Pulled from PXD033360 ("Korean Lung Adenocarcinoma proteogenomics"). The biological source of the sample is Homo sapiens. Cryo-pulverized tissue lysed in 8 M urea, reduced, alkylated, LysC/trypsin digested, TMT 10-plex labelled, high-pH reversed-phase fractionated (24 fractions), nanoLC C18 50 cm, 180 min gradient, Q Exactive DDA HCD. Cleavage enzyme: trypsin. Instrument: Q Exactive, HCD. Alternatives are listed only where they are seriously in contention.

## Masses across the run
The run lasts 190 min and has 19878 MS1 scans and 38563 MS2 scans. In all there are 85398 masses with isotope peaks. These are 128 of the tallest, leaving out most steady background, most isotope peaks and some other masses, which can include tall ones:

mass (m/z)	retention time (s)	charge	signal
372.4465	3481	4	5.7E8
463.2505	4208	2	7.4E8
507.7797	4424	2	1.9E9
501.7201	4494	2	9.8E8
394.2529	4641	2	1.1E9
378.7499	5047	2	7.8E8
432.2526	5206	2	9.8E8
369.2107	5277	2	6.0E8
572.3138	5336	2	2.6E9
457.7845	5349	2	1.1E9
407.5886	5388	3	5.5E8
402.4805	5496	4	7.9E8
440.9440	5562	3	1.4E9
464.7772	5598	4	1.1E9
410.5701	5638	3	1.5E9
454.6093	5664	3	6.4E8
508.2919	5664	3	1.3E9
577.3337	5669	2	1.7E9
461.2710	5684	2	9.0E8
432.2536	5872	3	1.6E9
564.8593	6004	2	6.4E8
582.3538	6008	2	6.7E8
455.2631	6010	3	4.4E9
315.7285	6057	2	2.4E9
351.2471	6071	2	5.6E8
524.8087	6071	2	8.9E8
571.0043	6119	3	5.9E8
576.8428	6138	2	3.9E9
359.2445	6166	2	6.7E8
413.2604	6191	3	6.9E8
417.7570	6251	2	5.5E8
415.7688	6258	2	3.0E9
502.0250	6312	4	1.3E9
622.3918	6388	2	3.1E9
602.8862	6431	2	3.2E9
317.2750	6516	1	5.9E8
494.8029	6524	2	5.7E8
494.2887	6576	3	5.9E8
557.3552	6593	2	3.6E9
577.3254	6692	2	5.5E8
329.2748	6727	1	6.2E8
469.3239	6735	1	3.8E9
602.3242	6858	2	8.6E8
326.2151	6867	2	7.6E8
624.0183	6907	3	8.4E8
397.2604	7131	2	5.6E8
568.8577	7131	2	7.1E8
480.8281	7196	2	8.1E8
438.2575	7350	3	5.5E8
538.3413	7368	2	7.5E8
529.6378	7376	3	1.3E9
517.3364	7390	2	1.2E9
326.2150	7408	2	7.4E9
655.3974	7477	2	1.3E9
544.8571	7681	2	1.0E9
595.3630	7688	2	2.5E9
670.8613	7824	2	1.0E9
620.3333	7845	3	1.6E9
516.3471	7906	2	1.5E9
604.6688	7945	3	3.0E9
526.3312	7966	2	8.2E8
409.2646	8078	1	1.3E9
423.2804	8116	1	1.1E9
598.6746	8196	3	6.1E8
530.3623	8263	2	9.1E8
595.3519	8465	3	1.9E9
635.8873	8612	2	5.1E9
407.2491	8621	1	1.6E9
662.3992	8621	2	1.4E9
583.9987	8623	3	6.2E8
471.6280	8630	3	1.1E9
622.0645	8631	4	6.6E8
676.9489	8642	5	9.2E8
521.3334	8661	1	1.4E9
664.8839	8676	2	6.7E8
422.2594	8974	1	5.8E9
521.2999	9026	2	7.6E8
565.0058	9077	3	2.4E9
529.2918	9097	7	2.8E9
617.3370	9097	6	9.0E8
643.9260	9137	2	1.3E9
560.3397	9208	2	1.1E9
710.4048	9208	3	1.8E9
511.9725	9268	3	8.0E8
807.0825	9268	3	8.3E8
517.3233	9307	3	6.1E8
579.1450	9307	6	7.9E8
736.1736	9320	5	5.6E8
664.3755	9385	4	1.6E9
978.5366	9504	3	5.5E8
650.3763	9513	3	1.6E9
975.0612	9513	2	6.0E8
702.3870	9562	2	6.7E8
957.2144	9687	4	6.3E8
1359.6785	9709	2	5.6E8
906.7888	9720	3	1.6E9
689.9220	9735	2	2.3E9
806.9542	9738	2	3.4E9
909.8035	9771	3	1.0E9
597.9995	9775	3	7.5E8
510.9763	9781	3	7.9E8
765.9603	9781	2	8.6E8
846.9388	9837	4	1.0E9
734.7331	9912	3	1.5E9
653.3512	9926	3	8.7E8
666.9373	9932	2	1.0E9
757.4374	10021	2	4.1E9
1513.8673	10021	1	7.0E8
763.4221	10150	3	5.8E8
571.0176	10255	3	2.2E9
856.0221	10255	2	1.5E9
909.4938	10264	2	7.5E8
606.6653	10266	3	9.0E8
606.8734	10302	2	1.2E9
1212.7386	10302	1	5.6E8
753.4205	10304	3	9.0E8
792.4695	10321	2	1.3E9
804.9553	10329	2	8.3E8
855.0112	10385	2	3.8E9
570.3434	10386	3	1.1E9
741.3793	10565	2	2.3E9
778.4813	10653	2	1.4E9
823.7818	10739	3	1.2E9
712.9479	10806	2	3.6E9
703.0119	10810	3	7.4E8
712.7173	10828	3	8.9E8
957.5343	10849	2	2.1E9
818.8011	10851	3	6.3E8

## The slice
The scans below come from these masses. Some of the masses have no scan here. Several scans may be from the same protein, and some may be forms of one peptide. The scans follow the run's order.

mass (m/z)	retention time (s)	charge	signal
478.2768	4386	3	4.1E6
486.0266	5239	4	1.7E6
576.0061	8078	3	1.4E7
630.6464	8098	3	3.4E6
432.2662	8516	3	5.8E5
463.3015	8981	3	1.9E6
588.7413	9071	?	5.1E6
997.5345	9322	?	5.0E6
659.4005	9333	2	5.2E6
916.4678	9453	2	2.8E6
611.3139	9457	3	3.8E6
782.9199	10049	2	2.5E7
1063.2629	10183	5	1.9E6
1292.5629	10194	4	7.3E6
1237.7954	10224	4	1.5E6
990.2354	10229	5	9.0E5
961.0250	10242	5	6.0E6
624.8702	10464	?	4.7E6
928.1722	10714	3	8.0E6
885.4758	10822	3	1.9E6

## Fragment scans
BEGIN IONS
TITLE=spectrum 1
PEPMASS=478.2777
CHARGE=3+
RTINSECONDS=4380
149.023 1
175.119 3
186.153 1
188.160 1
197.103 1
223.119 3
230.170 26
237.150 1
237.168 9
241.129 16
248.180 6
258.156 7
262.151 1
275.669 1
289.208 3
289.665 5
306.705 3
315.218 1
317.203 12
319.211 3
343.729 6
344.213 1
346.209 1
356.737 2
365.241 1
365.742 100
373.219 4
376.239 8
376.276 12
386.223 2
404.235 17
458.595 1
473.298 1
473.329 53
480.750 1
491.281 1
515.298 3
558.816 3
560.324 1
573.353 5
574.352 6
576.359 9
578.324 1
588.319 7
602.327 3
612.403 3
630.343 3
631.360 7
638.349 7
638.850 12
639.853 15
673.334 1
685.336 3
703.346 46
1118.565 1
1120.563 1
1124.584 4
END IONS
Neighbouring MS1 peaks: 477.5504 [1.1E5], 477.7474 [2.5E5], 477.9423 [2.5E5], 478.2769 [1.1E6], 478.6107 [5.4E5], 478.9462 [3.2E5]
Likeliest peptide: [TMT6plex]-SSPSDTRPK[TMT6plex]
Certainty: high
Protein: PHD finger protein 6 (PHF6, Q8IWS0)
Labelled peaks:
* 376.276 = y1
* 473.329 = y2
* 237.168 = y2^2
* 315.218 = y3^2
* 365.742 = y4^2
* 515.298 = y7^2
* 558.816 = y8^2
* 317.203 = b1
* 404.235 = b2
* 588.319 = b4
* 703.346 = b5
* 480.750 = b7^2
* 612.403 = y3-NH3
* 306.705 = y3-NH3^2
* 356.737 = y4-H2O^2
* 386.223 = b2-H2O
* 685.336 = b5-H2O
* 289.208 = a1
* 376.239 = a2
* 560.324 = a4
* 258.156 = TR internal
* 230.170 = cleaved tag

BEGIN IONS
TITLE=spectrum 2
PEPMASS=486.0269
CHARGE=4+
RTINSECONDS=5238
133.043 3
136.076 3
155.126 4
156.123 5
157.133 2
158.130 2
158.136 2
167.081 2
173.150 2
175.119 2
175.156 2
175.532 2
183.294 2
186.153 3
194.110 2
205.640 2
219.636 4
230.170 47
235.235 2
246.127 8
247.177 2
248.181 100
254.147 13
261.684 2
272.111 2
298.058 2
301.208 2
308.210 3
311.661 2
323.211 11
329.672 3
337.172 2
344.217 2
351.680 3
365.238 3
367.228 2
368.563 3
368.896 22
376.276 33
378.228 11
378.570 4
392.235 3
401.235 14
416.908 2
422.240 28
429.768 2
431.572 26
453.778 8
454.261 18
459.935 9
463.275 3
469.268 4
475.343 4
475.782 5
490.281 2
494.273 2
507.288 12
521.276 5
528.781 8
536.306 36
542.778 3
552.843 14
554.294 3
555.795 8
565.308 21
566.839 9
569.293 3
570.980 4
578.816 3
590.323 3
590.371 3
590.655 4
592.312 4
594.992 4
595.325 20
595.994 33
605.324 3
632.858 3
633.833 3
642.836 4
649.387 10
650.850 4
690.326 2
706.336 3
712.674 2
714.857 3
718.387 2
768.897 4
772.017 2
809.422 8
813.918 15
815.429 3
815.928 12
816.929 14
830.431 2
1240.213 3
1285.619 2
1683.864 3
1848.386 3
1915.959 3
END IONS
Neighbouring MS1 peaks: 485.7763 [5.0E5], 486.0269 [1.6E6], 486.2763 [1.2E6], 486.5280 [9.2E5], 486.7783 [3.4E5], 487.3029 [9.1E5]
Likeliest peptide: not identified

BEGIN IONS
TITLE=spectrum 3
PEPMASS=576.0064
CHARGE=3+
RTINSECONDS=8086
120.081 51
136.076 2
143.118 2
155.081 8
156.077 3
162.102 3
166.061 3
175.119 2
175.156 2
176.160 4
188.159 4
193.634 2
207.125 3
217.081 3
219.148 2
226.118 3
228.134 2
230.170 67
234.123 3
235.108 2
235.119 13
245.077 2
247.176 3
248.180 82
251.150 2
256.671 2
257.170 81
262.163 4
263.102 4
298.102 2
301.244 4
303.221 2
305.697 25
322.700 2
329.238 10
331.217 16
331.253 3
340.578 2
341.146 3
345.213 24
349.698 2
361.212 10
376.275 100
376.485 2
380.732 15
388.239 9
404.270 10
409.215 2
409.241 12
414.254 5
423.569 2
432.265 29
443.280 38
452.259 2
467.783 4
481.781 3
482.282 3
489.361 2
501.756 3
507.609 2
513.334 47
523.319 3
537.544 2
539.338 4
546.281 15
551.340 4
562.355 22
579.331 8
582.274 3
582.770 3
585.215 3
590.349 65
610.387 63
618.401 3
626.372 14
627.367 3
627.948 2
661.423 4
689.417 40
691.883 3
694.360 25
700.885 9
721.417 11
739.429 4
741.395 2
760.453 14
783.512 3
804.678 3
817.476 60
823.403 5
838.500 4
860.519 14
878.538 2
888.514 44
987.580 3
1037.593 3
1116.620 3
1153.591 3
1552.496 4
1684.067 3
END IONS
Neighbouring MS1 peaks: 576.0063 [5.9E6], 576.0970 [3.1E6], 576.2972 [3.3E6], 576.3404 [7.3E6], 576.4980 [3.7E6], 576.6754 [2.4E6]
Likeliest peptide: [TMT6plex]-VNFVAGAVEPHK[TMT6plex]
Certainty: high
Protein: V-type proton ATPase 116 kDa subunit a 3 (TCIRG1, Q13488)
Labelled peaks:
* 376.275 = y1
* 513.334 = y2
* 257.170 = y2^2
* 610.387 = y3
* 305.697 = y3^2
* 739.429 = y4
* 838.500 = y5
* 1037.593 = y8
* 329.238 = b1
* 443.280 = b2
* 590.349 = b3
* 689.417 = b4
* 760.453 = b5
* 817.476 = b6
* 888.514 = b7
* 987.580 = b8
* 1116.620 = b9
* 721.417 = y4-H2O
* 361.212 = y4-H2O^2
* 301.244 = a1
* 562.355 = a3
* 661.423 = a4
* 860.519 = a7
* 207.125 = PH-CO internal
* 228.134 = VAG internal
* 235.119 = PH internal
* 120.081 = F immonium
* 230.170 = cleaved tag

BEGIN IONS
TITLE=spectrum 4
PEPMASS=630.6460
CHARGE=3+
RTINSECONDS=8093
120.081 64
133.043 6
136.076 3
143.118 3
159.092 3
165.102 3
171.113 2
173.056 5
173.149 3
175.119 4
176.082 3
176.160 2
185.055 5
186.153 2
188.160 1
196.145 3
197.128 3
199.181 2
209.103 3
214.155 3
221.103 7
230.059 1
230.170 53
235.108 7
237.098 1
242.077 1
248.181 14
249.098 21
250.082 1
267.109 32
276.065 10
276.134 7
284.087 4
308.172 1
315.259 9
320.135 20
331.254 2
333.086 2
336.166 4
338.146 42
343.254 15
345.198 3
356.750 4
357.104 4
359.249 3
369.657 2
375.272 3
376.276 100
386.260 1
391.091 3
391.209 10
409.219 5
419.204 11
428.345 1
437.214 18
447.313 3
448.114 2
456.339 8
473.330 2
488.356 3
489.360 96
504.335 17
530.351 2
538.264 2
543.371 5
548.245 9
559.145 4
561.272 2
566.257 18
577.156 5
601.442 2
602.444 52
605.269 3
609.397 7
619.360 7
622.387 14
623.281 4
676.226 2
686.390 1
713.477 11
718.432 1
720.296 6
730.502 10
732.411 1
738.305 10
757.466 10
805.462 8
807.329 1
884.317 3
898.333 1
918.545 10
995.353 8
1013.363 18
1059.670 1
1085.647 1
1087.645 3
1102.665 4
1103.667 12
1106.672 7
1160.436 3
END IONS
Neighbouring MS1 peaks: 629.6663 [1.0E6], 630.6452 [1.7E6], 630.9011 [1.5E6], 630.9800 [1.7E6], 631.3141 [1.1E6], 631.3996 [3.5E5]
Likeliest peptide: EHAVEGDC[Carbamidomethyl]DFQLLK[TMT6plex]
Certainty: high
Protein: Alpha-2-HS-glycoprotein (AHSG, P02765)
Labelled peaks:
* 376.276 = y1
* 489.360 = y2
* 602.444 = y3
* 730.502 = y4
* 267.109 = b2
* 338.146 = b3
* 437.214 = b4
* 566.257 = b5
* 623.281 = b6
* 738.305 = b7
* 369.657 = b7^2
* 898.333 = b8
* 1013.363 = b9
* 1160.436 = b10
* 359.249 = y1-NH3
* 713.477 = y4-NH3
* 249.098 = b2-H2O
* 320.135 = b3-H2O
* 419.204 = b4-H2O
* 548.245 = b5-H2O
* 605.269 = b6-H2O
* 720.296 = b7-H2O
* 995.353 = b9-H2O
* 409.219 = a4
* 538.264 = a5
* 143.118 = AV-CO internal
* 171.113 = AV internal
* 173.056 = GD internal
* 209.103 = HA internal
* 276.065 = DC[Carbamidomethyl] internal
* 276.134 = FQ internal
* 308.172 = HAV internal
* 333.086 = GDC[Carbamidomethyl] internal
* 391.091 = DC[Carbamidomethyl]D internal
* 448.114 = GDC[Carbamidomethyl]D internal
* 120.081 = F immonium
* 133.043 = C(cam) immonium
* 230.170 = cleaved tag

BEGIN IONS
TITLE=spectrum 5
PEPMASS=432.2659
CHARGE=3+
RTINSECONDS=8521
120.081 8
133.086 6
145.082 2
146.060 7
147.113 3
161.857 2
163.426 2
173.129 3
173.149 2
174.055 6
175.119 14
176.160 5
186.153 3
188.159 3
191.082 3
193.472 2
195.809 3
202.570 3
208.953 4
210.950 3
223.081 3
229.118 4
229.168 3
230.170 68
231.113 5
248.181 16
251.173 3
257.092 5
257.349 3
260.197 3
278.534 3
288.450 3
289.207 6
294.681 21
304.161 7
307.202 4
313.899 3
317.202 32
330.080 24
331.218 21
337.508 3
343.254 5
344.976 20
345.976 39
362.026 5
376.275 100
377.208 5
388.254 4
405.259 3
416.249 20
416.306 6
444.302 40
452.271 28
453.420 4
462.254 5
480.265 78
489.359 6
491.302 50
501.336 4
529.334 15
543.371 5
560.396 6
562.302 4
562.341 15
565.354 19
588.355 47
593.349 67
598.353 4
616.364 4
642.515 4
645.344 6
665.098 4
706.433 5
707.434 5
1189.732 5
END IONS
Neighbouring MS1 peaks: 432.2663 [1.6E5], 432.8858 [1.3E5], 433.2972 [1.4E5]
Likeliest peptide: [TMT6plex]-SYLLPDK[TMT6plex] isolated at M+1
Certainty: high
Protein: Synaptotagmin-like protein 1 (SYTL1, Q8IYJ3) (or a close relative)
Labelled peaks:
* 376.275 = y1
* 491.302 = y2
* 588.355 = y3
* 294.681 = y3^2
* 317.202 = b1
* 480.265 = b2
* 593.349 = b3
* 706.433 = b4
* 462.254 = b2-H2O
* 289.207 = a1
* 452.271 = a2
* 565.354 = a3
* 230.170 = cleaved tag
* 707.434 = b4+i

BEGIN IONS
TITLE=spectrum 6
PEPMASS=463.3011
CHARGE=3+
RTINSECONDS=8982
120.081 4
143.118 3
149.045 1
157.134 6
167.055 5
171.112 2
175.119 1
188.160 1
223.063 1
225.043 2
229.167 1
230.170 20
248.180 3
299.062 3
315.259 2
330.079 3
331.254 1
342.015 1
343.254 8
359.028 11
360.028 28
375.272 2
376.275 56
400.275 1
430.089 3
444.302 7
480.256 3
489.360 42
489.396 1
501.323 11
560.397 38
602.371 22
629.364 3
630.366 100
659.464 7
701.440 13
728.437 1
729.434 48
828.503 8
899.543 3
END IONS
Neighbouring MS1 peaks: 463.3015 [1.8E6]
Likeliest peptide: [TMT6plex]-LTGEVVALK[TMT6plex]
Certainty: high
Protein: Cyclin-dependent kinase 2 (CDK2, P24941)
Labelled peaks:
* 376.275 = y1
* 489.360 = y2
* 560.397 = y3
* 659.464 = y4
* 343.254 = b1
* 444.302 = b2
* 501.323 = b3
* 630.366 = b4
* 729.434 = b5
* 828.503 = b6
* 899.543 = b7
* 315.259 = a1
* 602.371 = a4
* 701.440 = a5
* 143.118 = VA-CO internal
* 171.112 = VA internal
* 230.170 = cleaved tag

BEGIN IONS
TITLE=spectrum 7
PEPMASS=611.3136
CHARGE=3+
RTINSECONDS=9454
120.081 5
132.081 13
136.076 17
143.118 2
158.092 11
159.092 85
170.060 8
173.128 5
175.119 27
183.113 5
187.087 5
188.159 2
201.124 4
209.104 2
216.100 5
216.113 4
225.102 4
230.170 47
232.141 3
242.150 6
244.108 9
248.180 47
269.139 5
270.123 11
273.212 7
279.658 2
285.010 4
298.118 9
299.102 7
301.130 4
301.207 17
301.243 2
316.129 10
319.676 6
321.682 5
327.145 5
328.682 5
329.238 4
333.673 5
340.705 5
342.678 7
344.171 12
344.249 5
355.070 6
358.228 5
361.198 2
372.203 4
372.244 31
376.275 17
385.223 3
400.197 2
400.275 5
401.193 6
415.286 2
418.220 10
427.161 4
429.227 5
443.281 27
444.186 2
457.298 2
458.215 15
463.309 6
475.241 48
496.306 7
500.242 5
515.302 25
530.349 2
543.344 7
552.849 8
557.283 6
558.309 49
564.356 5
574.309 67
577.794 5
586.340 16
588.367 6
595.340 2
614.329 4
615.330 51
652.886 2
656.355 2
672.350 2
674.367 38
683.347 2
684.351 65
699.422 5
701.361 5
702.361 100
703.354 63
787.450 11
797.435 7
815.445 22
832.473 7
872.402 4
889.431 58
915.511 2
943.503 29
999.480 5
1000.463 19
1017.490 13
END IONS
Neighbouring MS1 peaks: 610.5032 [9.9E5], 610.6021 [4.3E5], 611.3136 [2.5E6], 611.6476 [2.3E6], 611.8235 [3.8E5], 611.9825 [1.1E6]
Likeliest peptide: [TMT6plex]-AAADGSLQWEVGGWR
Certainty: high
Protein: RUS family member 1 (RUSF1, Q96GQ5)
Labelled peaks:
* 175.119 = y1
* 361.198 = y2
* 418.220 = y3
* 475.241 = y4
* 574.309 = y5
* 703.354 = y6
* 889.431 = y7
* 1017.490 = y8
* 301.207 = b1
* 372.244 = b2
* 443.281 = b3
* 558.309 = b4
* 615.330 = b5
* 702.361 = b6
* 815.445 = b7
* 943.503 = b8
* 158.092 = y1-NH3
* 344.171 = y2-NH3
* 401.193 = y3-NH3
* 458.215 = y4-NH3
* 557.283 = y5-NH3
* 872.402 = y7-NH3
* 999.480 = y8-H2O
* 1000.463 = y8-NH3
* 500.242 = y8-H2O^2
* 684.351 = b6-H2O
* 797.435 = b7-H2O
* 273.212 = a1
* 344.249 = a2
* 415.286 = a3
* 674.367 = a6
* 787.450 = a7
* 915.511 = a8
* 173.128 = SL-CO internal
* 183.113 = SL-H2O internal
* 201.124 = SL internal
* 216.113 = GW-CO internal
* 242.150 = LQ internal
* 244.108 = GW internal
* 298.118 = WE-H2O internal
* 301.130 = GGW internal
* 316.129 = WE internal
* 400.197 = VGGW internal
* 444.186 = QWE internal
* 159.092 = W immonium
* 230.170 = cleaved tag

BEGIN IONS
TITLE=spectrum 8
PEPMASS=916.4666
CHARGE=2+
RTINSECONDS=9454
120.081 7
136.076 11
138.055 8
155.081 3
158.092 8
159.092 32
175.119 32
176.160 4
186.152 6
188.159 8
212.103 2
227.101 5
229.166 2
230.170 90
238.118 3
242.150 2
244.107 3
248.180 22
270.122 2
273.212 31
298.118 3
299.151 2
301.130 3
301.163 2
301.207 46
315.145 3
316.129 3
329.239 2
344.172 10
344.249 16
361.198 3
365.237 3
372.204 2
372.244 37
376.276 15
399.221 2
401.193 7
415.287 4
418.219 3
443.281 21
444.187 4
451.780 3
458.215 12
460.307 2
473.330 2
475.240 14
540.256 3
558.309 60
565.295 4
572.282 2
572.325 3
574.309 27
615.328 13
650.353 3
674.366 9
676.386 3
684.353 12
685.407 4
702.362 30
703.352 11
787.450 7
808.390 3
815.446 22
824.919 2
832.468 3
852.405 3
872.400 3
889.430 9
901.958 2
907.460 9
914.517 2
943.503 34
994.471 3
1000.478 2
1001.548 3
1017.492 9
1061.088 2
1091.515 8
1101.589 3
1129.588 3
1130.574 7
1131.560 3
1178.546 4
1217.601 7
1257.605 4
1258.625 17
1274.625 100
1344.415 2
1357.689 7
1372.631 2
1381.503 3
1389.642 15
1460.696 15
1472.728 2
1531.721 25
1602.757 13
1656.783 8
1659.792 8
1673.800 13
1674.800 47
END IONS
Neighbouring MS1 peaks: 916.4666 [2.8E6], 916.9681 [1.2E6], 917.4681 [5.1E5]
Same neutral mass as scan 7, in a different charge state and at about the same time. Recurring here: scan 7's y1, y2, y3, y4, y5, y6, y7 and y8.
Likeliest peptide: [TMT6plex]-AAADGSLQWEVGGWR
Certainty: high
Protein: RUS family member 1 (RUSF1, Q96GQ5)
Labelled peaks:
* 175.119 = y1
* 361.198 = y2
* 418.219 = y3
* 475.240 = y4
* 574.309 = y5
* 703.352 = y6
* 889.430 = y7
* 1017.492 = y8
* 1130.574 = y9
* 1217.601 = y10
* 1274.625 = y11
* 1389.642 = y12
* 1460.696 = y13
* 1531.721 = y14
* 301.207 = b1
* 372.244 = b2
* 443.281 = b3
* 558.309 = b4
* 615.328 = b5
* 702.362 = b6
* 815.446 = b7
* 943.503 = b8
* 1129.588 = b9
* 1258.625 = b10
* 1357.689 = b11
* 158.092 = y1-NH3
* 344.172 = y2-NH3
* 401.193 = y3-NH3
* 458.215 = y4-NH3
* 872.400 = y7-NH3
* 1257.605 = y11-NH3
* 1372.631 = y12-NH3
* 684.353 = b6-H2O
* 273.212 = a1
* 344.249 = a2
* 415.287 = a3
* 674.366 = a6
* 787.450 = a7
* 1101.589 = a9
* 907.460 = parent-H2O^2
* 242.150 = LQ internal
* 244.107 = GW internal
* 298.118 = WE-H2O internal
* 301.130 = GGW internal
* 315.145 = QW internal
* 316.129 = WE internal
* 444.187 = QWE internal
* 159.092 = W immonium
* 230.170 = cleaved tag

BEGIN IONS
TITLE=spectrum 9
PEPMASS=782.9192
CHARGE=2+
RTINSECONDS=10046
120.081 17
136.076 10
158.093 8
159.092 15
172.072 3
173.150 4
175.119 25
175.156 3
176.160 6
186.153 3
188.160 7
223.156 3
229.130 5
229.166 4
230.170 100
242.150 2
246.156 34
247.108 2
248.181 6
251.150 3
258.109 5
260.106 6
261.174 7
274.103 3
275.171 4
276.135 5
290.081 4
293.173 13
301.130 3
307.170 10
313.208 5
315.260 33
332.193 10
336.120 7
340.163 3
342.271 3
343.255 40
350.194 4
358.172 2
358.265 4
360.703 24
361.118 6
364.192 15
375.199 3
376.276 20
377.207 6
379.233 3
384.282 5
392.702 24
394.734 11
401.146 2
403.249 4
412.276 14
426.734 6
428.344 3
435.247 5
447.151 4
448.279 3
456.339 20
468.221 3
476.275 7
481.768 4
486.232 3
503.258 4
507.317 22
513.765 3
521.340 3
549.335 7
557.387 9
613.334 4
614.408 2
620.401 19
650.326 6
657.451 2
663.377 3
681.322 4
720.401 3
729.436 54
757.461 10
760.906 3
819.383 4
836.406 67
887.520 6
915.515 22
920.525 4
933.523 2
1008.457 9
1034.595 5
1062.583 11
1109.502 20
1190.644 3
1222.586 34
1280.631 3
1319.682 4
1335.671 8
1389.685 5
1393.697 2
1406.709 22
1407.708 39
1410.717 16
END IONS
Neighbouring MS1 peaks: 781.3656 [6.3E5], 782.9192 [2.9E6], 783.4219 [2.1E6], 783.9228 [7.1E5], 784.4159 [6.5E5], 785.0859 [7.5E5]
Likeliest peptide: [TMT6plex]-ILTGDWFQEAR
Certainty: high
Protein: Synaptotagmin-like protein 1 (SYTL1, Q8IYJ3)
Labelled peaks:
* 175.119 = y1
* 246.156 = y2
* 375.199 = y3
* 503.258 = y4
* 650.326 = y5
* 836.406 = y6
* 1008.457 = y8
* 1109.502 = y9
* 1222.586 = y10
* 343.255 = b1
* 456.339 = b2
* 557.387 = b3
* 614.408 = b4
* 729.436 = b5
* 915.515 = b6
* 1062.583 = b7
* 1190.644 = b8
* 1319.682 = b9
* 158.093 = y1-NH3
* 229.130 = y2-NH3
* 358.172 = y3-NH3
* 486.232 = y4-NH3
* 819.383 = y6-NH3
* 315.260 = a1
* 428.344 = a2
* 887.520 = a6
* 1034.595 = a7
* 258.109 = QE internal
* 274.103 = TGD internal
* 276.135 = FQ internal
* 120.081 = F immonium
* 159.092 = W immonium
* 230.170 = cleaved tag

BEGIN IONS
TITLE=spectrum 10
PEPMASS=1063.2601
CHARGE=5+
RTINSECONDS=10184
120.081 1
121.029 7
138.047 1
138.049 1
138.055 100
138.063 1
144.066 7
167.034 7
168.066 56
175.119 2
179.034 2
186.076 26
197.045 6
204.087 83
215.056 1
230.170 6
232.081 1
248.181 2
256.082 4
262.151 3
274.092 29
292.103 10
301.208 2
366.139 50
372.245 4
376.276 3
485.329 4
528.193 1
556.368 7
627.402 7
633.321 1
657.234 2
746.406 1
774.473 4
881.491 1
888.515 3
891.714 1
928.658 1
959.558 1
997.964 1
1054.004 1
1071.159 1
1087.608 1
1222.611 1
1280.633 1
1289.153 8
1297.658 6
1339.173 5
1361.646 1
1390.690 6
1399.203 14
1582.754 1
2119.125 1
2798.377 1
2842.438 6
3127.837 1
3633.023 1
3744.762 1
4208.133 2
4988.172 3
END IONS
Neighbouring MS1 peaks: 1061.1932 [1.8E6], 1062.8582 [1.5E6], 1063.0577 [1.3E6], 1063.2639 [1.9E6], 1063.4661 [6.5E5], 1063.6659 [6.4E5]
Likeliest peptide: [TMT6plex]-AALAAFNAQNNGSNFQLEEISR with an N-glycan of about 2718 Da, composition not settled
Certainty: fairly high
Protein: Alpha-2-HS-glycoprotein (AHSG, P02765)
Labelled peaks:
* 175.119 = y1
* 262.151 = y2
* 633.321 = y5
* 746.406 = y6
* 1222.611 = y10
* 301.208 = b1
* 372.245 = b2
* 485.329 = b3
* 556.368 = b4
* 627.402 = b5
* 774.473 = b6
* 888.515 = b7
* 959.558 = b8
* 1087.608 = b9
* 138.055 = HexNAc fragment
* 144.066 = HexNAc fragment
* 168.066 = HexNAc-2H2O
* 186.076 = HexNAc-H2O
* 204.087 = HexNAc
* 366.139 = HexHexNAc
* 528.193 = Hex2HexNAc
* 1297.658 = Y0^2
* 1399.203 = Y1^2
* 120.081 = F immonium
* 230.170 = cleaved tag

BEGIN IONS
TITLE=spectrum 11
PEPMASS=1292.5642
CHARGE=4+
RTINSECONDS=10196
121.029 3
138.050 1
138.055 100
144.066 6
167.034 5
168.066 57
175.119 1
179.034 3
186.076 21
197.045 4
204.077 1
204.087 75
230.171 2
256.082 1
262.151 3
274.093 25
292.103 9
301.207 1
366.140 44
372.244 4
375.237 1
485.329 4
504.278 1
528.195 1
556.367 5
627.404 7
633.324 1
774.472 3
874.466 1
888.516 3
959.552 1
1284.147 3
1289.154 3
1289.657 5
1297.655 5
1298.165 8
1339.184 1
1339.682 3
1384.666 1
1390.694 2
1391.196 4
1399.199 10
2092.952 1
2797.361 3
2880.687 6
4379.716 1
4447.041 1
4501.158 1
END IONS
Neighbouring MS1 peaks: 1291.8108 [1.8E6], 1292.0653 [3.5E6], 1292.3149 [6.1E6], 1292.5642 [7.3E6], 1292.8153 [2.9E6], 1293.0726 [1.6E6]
Likeliest peptide: [TMT6plex]-AALAAFNAQNNGSNFQLEEISR plus an N-glycan near 2571 Da; its composition is open, taking the precursor as the M+2 isotope peak
Certainty: fairly high
Protein: Alpha-2-HS-glycoprotein (AHSG, P02765)
Labelled peaks:
* 175.119 = y1
* 262.151 = y2
* 375.237 = y3
* 504.278 = y4
* 633.324 = y5
* 874.466 = y7
* 301.207 = b1
* 372.244 = b2
* 485.329 = b3
* 556.367 = b4
* 627.404 = b5
* 774.472 = b6
* 888.516 = b7
* 959.552 = b8
* 138.055 = HexNAc fragment
* 144.066 = HexNAc fragment
* 168.066 = HexNAc-2H2O
* 186.076 = HexNAc-H2O
* 204.087 = HexNAc
* 274.093 = NeuAc-H2O
* 292.103 = NeuAc
* 366.140 = HexHexNAc
* 528.195 = Hex2HexNAc
* 1297.655 = Y0^2
* 1399.199 = Y1^2
* 230.171 = cleaved tag
* 1298.165 = Y0^2+i

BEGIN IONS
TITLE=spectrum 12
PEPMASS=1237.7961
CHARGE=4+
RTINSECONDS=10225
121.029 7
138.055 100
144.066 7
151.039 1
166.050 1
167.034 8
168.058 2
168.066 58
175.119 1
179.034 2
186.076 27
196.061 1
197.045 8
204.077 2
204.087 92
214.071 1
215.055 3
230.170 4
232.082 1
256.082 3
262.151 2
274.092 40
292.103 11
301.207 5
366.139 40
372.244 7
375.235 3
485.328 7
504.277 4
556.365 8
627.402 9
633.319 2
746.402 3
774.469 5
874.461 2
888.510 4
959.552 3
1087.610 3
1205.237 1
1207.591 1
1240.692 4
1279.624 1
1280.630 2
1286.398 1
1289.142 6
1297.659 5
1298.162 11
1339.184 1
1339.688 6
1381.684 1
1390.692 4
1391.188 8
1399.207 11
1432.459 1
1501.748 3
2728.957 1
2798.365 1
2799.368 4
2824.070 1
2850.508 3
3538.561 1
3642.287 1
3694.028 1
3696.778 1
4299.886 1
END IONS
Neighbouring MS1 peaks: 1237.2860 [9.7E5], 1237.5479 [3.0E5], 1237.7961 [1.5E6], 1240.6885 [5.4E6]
Likeliest peptide: [TMT6plex]-AALAAFNAQNNGSNFQLEEISR carrying about 2353 Da of N-glycan of unsettled composition, taking the precursor as the M+1 isotope peak
Certainty: fairly high
Protein: Alpha-2-HS-glycoprotein (AHSG, P02765)
Labelled peaks:
* 175.119 = y1
* 262.151 = y2
* 375.235 = y3
* 504.277 = y4
* 633.319 = y5
* 746.402 = y6
* 874.461 = y7
* 1279.624 = y11
* 301.207 = b1
* 372.244 = b2
* 485.328 = b3
* 556.365 = b4
* 627.402 = b5
* 774.469 = b6
* 888.510 = b7
* 959.552 = b8
* 1087.610 = b9
* 138.055 = HexNAc fragment
* 144.066 = HexNAc fragment
* 168.066 = HexNAc-2H2O
* 186.076 = HexNAc-H2O
* 204.087 = HexNAc
* 366.139 = HexHexNAc
* 1297.659 = Y0^2
* 1399.207 = Y1^2
* 230.170 = cleaved tag
* 1280.630 = y11+i
* 1298.162 = Y0^2+i

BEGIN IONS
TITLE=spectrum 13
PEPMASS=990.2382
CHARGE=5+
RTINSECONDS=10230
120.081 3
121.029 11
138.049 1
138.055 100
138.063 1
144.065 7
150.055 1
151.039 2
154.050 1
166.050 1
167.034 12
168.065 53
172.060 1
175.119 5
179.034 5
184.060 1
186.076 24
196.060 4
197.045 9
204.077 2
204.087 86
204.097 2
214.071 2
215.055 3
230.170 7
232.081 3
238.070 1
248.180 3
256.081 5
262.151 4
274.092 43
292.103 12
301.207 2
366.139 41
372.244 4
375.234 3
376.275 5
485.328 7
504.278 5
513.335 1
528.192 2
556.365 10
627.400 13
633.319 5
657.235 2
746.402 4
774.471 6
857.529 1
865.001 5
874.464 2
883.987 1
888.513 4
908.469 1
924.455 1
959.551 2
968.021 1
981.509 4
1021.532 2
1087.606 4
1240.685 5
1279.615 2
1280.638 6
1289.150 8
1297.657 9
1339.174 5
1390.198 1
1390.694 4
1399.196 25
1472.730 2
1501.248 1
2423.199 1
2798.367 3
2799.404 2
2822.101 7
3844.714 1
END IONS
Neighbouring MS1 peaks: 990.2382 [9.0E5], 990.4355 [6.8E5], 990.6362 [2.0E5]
Likeliest peptide: [TMT6plex]-AALAAFNAQNNGSNFQLEEISR with an N-glycan of about 2353 Da, composition not settled
Certainty: fairly high
Protein: Alpha-2-HS-glycoprotein (AHSG, P02765)
Labelled peaks:
* 175.119 = y1
* 262.151 = y2
* 375.234 = y3
* 504.278 = y4
* 633.319 = y5
* 746.402 = y6
* 874.464 = y7
* 1021.532 = y8
* 1279.615 = y11
* 301.207 = b1
* 372.244 = b2
* 485.328 = b3
* 556.365 = b4
* 627.400 = b5
* 774.471 = b6
* 888.513 = b7
* 959.551 = b8
* 1087.606 = b9
* 138.055 = HexNAc fragment
* 144.065 = HexNAc fragment
* 168.065 = HexNAc-2H2O
* 186.076 = HexNAc-H2O
* 204.087 = HexNAc
* 366.139 = HexHexNAc
* 528.192 = Hex2HexNAc
* 1297.657 = Y0^2
* 1399.196 = Y1^2
* 120.081 = F immonium
* 230.170 = cleaved tag

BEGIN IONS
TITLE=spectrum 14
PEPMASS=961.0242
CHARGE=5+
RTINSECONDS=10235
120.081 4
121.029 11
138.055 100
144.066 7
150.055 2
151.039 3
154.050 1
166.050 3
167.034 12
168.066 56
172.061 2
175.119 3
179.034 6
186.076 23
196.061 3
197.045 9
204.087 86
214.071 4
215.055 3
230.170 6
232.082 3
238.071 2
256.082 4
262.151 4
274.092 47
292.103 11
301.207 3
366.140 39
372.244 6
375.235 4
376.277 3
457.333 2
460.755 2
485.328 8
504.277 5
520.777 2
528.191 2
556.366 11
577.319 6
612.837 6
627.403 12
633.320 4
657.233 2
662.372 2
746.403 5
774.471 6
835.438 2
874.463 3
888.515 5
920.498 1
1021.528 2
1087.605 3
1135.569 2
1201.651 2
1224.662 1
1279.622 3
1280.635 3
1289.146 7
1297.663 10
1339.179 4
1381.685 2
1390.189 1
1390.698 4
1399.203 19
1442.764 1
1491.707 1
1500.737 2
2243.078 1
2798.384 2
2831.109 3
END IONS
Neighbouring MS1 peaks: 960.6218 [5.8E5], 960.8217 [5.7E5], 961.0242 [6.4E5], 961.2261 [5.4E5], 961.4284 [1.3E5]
Likeliest peptide: [TMT6plex]-AALAAFNAQNN[Glycan:HexNAc4Hex5NeuAc2]GSNFQLEEISR isolated at M+2
Certainty: fairly high
Protein: Alpha-2-HS-glycoprotein (AHSG, P02765)
Labelled peaks:
* 175.119 = y1
* 262.151 = y2
* 375.235 = y3
* 504.277 = y4
* 633.320 = y5
* 746.403 = y6
* 874.463 = y7
* 1021.528 = y8
* 1135.569 = y9
* 1279.622 = y11
* 301.207 = b1
* 372.244 = b2
* 485.328 = b3
* 556.366 = b4
* 627.403 = b5
* 774.471 = b6
* 888.515 = b7
* 1087.605 = b9
* 1201.651 = b10
* 457.333 = a3
* 138.055 = HexNAc fragment
* 144.066 = HexNAc fragment
* 168.066 = HexNAc-2H2O
* 186.076 = HexNAc-H2O
* 204.087 = HexNAc
* 274.092 = NeuAc-H2O
* 292.103 = NeuAc
* 366.140 = HexHexNAc
* 528.191 = Hex2HexNAc
* 657.233 = HexHexNAcNeuAc
* 1399.203 = Y1^2
* 1500.737 = Y2^2
* 120.081 = F immonium
* 230.170 = cleaved tag
* 1280.635 = y11+i

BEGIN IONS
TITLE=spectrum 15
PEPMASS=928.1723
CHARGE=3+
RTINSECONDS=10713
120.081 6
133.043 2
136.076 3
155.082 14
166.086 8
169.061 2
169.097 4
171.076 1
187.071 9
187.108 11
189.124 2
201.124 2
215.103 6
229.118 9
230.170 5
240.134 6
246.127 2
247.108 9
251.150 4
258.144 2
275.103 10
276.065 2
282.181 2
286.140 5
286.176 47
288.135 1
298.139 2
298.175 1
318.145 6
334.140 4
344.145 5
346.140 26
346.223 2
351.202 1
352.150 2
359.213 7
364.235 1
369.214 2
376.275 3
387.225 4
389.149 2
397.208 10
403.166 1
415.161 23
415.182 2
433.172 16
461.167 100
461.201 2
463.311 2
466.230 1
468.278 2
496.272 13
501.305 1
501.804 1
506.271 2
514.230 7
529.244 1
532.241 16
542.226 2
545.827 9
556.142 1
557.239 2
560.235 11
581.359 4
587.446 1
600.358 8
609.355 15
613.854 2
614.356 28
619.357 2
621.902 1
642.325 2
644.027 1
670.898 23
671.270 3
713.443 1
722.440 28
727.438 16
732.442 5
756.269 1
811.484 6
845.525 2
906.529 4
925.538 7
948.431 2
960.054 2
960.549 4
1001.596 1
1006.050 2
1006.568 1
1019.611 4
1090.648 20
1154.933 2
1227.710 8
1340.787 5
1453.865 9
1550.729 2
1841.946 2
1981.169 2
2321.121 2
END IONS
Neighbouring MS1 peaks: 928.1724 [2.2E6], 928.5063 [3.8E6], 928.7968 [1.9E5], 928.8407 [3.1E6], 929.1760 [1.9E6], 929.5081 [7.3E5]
Likeliest peptide: [TMT6plex]-EHILPSLAHLLPALDC[Carbamidomethyl]LEGSTPGL
Certainty: high
Protein: Haloacid dehalogenase-like hydrolase domain-containing protein 3 (HDHD3, Q9BSH5)
Labelled peaks:
* 189.124 = y2
* 286.176 = y3
* 387.225 = y4
* 359.213 = b1
* 496.272 = b2
* 609.355 = b3
* 722.440 = b4
* 906.529 = b6
* 1019.611 = b7
* 1090.648 = b8
* 545.827 = b8^2
* 1227.710 = b9
* 614.356 = b9^2
* 1340.787 = b10
* 670.898 = b10^2
* 1453.865 = b11
* 727.438 = b11^2
* 811.484 = b13^2
* 925.538 = b15^2
* 369.214 = y4-H2O
* 1001.596 = b7-H2O
* 501.305 = b7-H2O^2
* 468.278 = a2
* 581.359 = a3
* 282.181 = LPA internal
* 286.140 = STP internal
* 298.175 = LPS internal
* 364.235 = HIL internal
* 389.149 = LDC[Carbamidomethyl] internal
* 397.208 = PALD internal
* 403.166 = C[Carbamidomethyl]LE internal
* 506.271 = PSLAH internal
* 557.239 = PALDC[Carbamidomethyl] internal
* 619.357 = PSLAHL internal
* 133.043 = C(cam) immonium
* 230.170 = cleaved tag
* 501.804 = b7-H2O^2+i

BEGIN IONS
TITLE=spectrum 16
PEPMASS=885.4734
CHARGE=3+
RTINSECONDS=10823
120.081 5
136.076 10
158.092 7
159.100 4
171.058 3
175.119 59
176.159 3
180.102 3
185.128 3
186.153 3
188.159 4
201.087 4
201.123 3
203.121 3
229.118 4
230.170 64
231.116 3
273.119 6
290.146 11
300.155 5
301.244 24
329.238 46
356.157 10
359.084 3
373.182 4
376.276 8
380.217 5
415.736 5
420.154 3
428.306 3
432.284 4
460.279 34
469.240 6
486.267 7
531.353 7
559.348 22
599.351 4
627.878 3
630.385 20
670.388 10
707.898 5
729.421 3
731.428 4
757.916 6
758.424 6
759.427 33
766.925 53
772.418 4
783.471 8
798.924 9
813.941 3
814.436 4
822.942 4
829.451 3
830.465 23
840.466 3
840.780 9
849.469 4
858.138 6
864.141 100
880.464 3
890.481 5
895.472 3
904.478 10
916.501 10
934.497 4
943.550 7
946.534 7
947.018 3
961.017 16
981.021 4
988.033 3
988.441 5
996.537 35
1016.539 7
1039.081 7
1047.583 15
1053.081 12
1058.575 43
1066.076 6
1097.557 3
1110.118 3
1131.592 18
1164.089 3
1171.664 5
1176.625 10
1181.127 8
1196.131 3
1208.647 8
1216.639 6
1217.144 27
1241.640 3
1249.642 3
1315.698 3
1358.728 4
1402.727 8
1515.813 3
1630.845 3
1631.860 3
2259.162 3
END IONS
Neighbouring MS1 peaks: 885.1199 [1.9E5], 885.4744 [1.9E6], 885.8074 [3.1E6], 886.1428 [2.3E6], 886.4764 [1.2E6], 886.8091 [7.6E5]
Likeliest peptide: [TMT6plex]-VMVAEALDISRETYLAILM[Oxidation]DR
Certainty: high
Protein: Succinate--CoA ligase [GDP-forming] subunit beta, mitochondrial (SUCLG2, Q96I99)
Labelled peaks:
* 175.119 = y1
* 290.146 = y2
* 798.924 = y13^2
* 329.238 = b1
* 460.279 = b2
* 559.348 = b3
* 630.385 = b4
* 759.427 = b5
* 830.465 = b6
* 943.550 = b7
* 1058.575 = b8
* 1171.664 = b9
* 707.898 = b11^2
* 772.418 = b12^2
* 822.942 = b13^2
* 904.478 = b14^2
* 961.017 = b15^2
* 996.537 = b16^2
* 1053.081 = b17^2
* 158.092 = y1-NH3
* 273.119 = y2-NH3
* 373.182 = y3-CH4SO
* 420.154 = y3-NH3
* 486.267 = y4-CH4SO
* 599.351 = y5-CH4SO
* 670.388 = y6-CH4SO
* 783.471 = y7-CH4SO
* 946.534 = y8-CH4SO
* 1047.583 = y9-CH4SO
* 1176.625 = y10-CH4SO
* 766.925 = y13-CH4SO^2
* 813.941 = b13-H2O^2
* 814.436 = b13-NH3^2
* 895.472 = b14-H2O^2
* 988.033 = b16-NH3^2
* 301.244 = a1
* 432.284 = a2
* 531.353 = a3
* 731.428 = a5
* 864.141 = parent-CH4SO^3
* 185.128 = AL internal
* 201.087 = AE internal
* 201.123 = IS internal
* 203.121 = MV-CO internal
* 229.118 = LD internal
* 231.116 = MV internal
* 300.155 = VAE internal
* 136.076 = Y immonium
* 230.170 = cleaved tag

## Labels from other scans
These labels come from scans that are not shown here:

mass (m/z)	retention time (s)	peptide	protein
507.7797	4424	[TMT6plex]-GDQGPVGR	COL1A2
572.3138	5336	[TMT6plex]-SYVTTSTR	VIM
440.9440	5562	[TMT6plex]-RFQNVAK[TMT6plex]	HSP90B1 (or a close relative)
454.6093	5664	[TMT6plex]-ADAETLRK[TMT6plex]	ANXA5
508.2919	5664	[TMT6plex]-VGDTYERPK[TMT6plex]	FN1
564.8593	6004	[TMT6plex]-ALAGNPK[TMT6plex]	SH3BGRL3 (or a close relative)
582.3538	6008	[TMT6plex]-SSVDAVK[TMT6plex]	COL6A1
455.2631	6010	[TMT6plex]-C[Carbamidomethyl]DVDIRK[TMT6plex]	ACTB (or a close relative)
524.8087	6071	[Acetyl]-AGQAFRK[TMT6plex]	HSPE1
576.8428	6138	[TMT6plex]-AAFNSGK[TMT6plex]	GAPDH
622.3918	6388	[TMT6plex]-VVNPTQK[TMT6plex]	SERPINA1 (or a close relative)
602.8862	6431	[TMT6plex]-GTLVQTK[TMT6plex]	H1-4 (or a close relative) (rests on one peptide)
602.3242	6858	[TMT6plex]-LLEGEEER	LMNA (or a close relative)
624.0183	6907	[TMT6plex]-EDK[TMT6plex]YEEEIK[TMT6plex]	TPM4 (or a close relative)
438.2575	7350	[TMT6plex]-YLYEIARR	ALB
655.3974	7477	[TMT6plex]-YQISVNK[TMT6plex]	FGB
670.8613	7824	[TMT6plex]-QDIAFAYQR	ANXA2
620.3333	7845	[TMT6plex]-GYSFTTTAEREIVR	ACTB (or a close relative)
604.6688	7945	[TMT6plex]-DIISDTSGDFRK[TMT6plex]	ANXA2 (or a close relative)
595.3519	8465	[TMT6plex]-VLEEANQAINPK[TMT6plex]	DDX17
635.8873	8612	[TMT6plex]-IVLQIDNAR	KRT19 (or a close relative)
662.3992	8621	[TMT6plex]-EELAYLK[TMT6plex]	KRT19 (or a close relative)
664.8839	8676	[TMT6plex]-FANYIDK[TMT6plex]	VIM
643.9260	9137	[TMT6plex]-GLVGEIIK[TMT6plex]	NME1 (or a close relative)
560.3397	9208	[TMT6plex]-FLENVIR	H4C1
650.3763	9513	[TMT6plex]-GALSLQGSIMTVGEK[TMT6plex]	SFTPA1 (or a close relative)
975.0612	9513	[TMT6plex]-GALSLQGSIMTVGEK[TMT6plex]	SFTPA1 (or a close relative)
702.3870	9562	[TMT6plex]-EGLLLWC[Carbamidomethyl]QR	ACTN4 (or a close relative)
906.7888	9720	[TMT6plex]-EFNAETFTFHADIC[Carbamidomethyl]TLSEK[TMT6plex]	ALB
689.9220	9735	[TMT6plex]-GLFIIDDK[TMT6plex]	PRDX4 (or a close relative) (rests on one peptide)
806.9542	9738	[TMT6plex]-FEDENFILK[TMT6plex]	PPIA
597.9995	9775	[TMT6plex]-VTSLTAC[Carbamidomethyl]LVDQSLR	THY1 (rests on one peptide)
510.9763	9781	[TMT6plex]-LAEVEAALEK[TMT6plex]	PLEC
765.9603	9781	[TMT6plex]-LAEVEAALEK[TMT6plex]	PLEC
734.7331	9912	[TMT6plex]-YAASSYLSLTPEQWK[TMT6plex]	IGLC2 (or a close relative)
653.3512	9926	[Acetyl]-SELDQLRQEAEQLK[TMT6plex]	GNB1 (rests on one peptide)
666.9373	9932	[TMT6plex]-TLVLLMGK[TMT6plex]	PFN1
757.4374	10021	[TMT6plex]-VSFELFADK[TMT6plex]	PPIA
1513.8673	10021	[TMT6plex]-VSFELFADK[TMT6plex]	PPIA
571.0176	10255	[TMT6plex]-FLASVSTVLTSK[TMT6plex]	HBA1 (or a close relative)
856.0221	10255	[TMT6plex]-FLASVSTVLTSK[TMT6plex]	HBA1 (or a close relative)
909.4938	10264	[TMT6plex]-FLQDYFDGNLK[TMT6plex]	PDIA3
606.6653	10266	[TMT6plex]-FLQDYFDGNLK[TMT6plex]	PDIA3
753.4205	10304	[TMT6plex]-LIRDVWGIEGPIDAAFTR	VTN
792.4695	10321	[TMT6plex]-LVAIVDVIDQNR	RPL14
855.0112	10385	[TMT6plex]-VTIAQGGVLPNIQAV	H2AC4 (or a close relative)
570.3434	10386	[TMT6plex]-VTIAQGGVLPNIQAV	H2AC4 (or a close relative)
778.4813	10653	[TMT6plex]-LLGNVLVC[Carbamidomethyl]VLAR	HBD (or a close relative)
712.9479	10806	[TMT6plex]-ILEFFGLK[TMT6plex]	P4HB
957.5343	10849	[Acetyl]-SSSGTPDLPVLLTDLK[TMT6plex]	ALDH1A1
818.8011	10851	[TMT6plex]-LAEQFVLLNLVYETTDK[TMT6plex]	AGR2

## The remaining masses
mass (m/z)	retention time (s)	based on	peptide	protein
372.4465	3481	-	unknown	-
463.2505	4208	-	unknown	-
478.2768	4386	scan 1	[TMT6plex]-SSPSDTRPK[TMT6plex]	PHF6
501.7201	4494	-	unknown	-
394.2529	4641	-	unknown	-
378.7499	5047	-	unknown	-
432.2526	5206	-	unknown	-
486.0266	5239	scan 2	unknown	-
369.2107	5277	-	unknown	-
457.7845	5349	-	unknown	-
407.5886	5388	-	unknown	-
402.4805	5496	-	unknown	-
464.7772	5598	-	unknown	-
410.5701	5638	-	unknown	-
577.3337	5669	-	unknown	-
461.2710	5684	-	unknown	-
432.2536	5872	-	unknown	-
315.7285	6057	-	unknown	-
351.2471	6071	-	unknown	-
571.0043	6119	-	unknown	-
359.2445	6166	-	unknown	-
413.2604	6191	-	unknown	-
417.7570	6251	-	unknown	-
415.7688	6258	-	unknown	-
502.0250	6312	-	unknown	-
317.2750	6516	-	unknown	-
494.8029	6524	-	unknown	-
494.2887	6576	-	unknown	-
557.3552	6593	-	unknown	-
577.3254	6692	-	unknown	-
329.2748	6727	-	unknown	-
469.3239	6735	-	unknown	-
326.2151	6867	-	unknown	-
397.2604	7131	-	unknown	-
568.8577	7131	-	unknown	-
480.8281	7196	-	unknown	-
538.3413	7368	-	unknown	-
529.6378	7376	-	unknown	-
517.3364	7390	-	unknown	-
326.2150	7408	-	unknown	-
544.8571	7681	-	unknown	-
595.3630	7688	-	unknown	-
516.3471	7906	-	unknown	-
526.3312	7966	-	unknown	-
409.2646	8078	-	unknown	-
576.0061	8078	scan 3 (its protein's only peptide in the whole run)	[TMT6plex]-VNFVAGAVEPHK[TMT6plex]	TCIRG1 (rests on one peptide)
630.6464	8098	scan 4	EHAVEGDC[Carbamidomethyl]DFQLLK[TMT6plex]	AHSG
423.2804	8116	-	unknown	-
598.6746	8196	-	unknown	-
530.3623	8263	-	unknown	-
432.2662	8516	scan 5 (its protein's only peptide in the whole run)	[TMT6plex]-SYLLPDK[TMT6plex] isolated at M+1	SYTL1 (or a close relative) (rests on one peptide)
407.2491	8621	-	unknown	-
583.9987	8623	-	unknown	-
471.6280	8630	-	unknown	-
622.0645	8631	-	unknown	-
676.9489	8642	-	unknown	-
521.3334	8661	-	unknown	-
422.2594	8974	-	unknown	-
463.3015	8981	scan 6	[TMT6plex]-LTGEVVALK[TMT6plex]	CDK2
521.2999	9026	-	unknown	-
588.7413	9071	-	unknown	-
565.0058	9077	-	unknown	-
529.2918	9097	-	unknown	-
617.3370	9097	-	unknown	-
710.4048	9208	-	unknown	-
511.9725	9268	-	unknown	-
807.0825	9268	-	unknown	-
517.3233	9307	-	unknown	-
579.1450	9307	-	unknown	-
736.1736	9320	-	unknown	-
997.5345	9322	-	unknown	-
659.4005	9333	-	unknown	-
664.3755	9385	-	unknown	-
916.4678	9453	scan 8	[TMT6plex]-AAADGSLQWEVGGWR	RUSF1
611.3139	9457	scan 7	[TMT6plex]-AAADGSLQWEVGGWR	RUSF1
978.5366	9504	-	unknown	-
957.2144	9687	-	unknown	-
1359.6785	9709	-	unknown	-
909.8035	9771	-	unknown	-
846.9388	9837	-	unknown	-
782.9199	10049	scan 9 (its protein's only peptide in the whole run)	[TMT6plex]-ILTGDWFQEAR	SYTL1 (rests on one peptide)
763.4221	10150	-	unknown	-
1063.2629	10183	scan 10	[TMT6plex]-AALAAFNAQNNGSNFQLEEISR plus an N-glycan near 2718 Da; its composition is open	AHSG
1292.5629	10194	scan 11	[TMT6plex]-AALAAFNAQNNGSNFQLEEISR carrying about 2571 Da of N-glycan of unsettled composition, taking the precursor as the M+2 isotope peak	AHSG
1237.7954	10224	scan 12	[TMT6plex]-AALAAFNAQNNGSNFQLEEISR with an N-glycan of about 2353 Da, composition not settled, taking the precursor as the M+1 isotope peak	AHSG
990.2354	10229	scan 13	[TMT6plex]-AALAAFNAQNNGSNFQLEEISR with an N-glycan of about 2353 Da, composition not settled	AHSG
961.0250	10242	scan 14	[TMT6plex]-AALAAFNAQNN[Glycan:HexNAc4Hex5NeuAc2]GSNFQLEEISR isolated at M+2	AHSG
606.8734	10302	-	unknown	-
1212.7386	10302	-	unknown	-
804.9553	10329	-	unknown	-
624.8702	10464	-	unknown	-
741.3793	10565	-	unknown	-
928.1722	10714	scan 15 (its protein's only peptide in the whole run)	[TMT6plex]-EHILPSLAHLLPALDC[Carbamidomethyl]LEGSTPGL	HDHD3 (rests on one peptide)
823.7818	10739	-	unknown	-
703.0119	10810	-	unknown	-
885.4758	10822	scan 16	[TMT6plex]-VMVAEALDISRETYLAILM[Oxidation]DR	SUCLG2
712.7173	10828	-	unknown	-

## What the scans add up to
- Scans 4, 10, 11, 12, 13 and 14: 2 peptides of Alpha-2-HS-glycoprotein (AHSG, P02765). These scans cover residues 107-120 and 166-187 of its 367 residues.
- Scans 5 and 9: 2 peptides of Synaptotagmin-like protein 1 (SYTL1, Q8IYJ3). These scans cover residues 78-88 and 307-313 of its 562 residues. 1 of the peptides could also come from a close relative.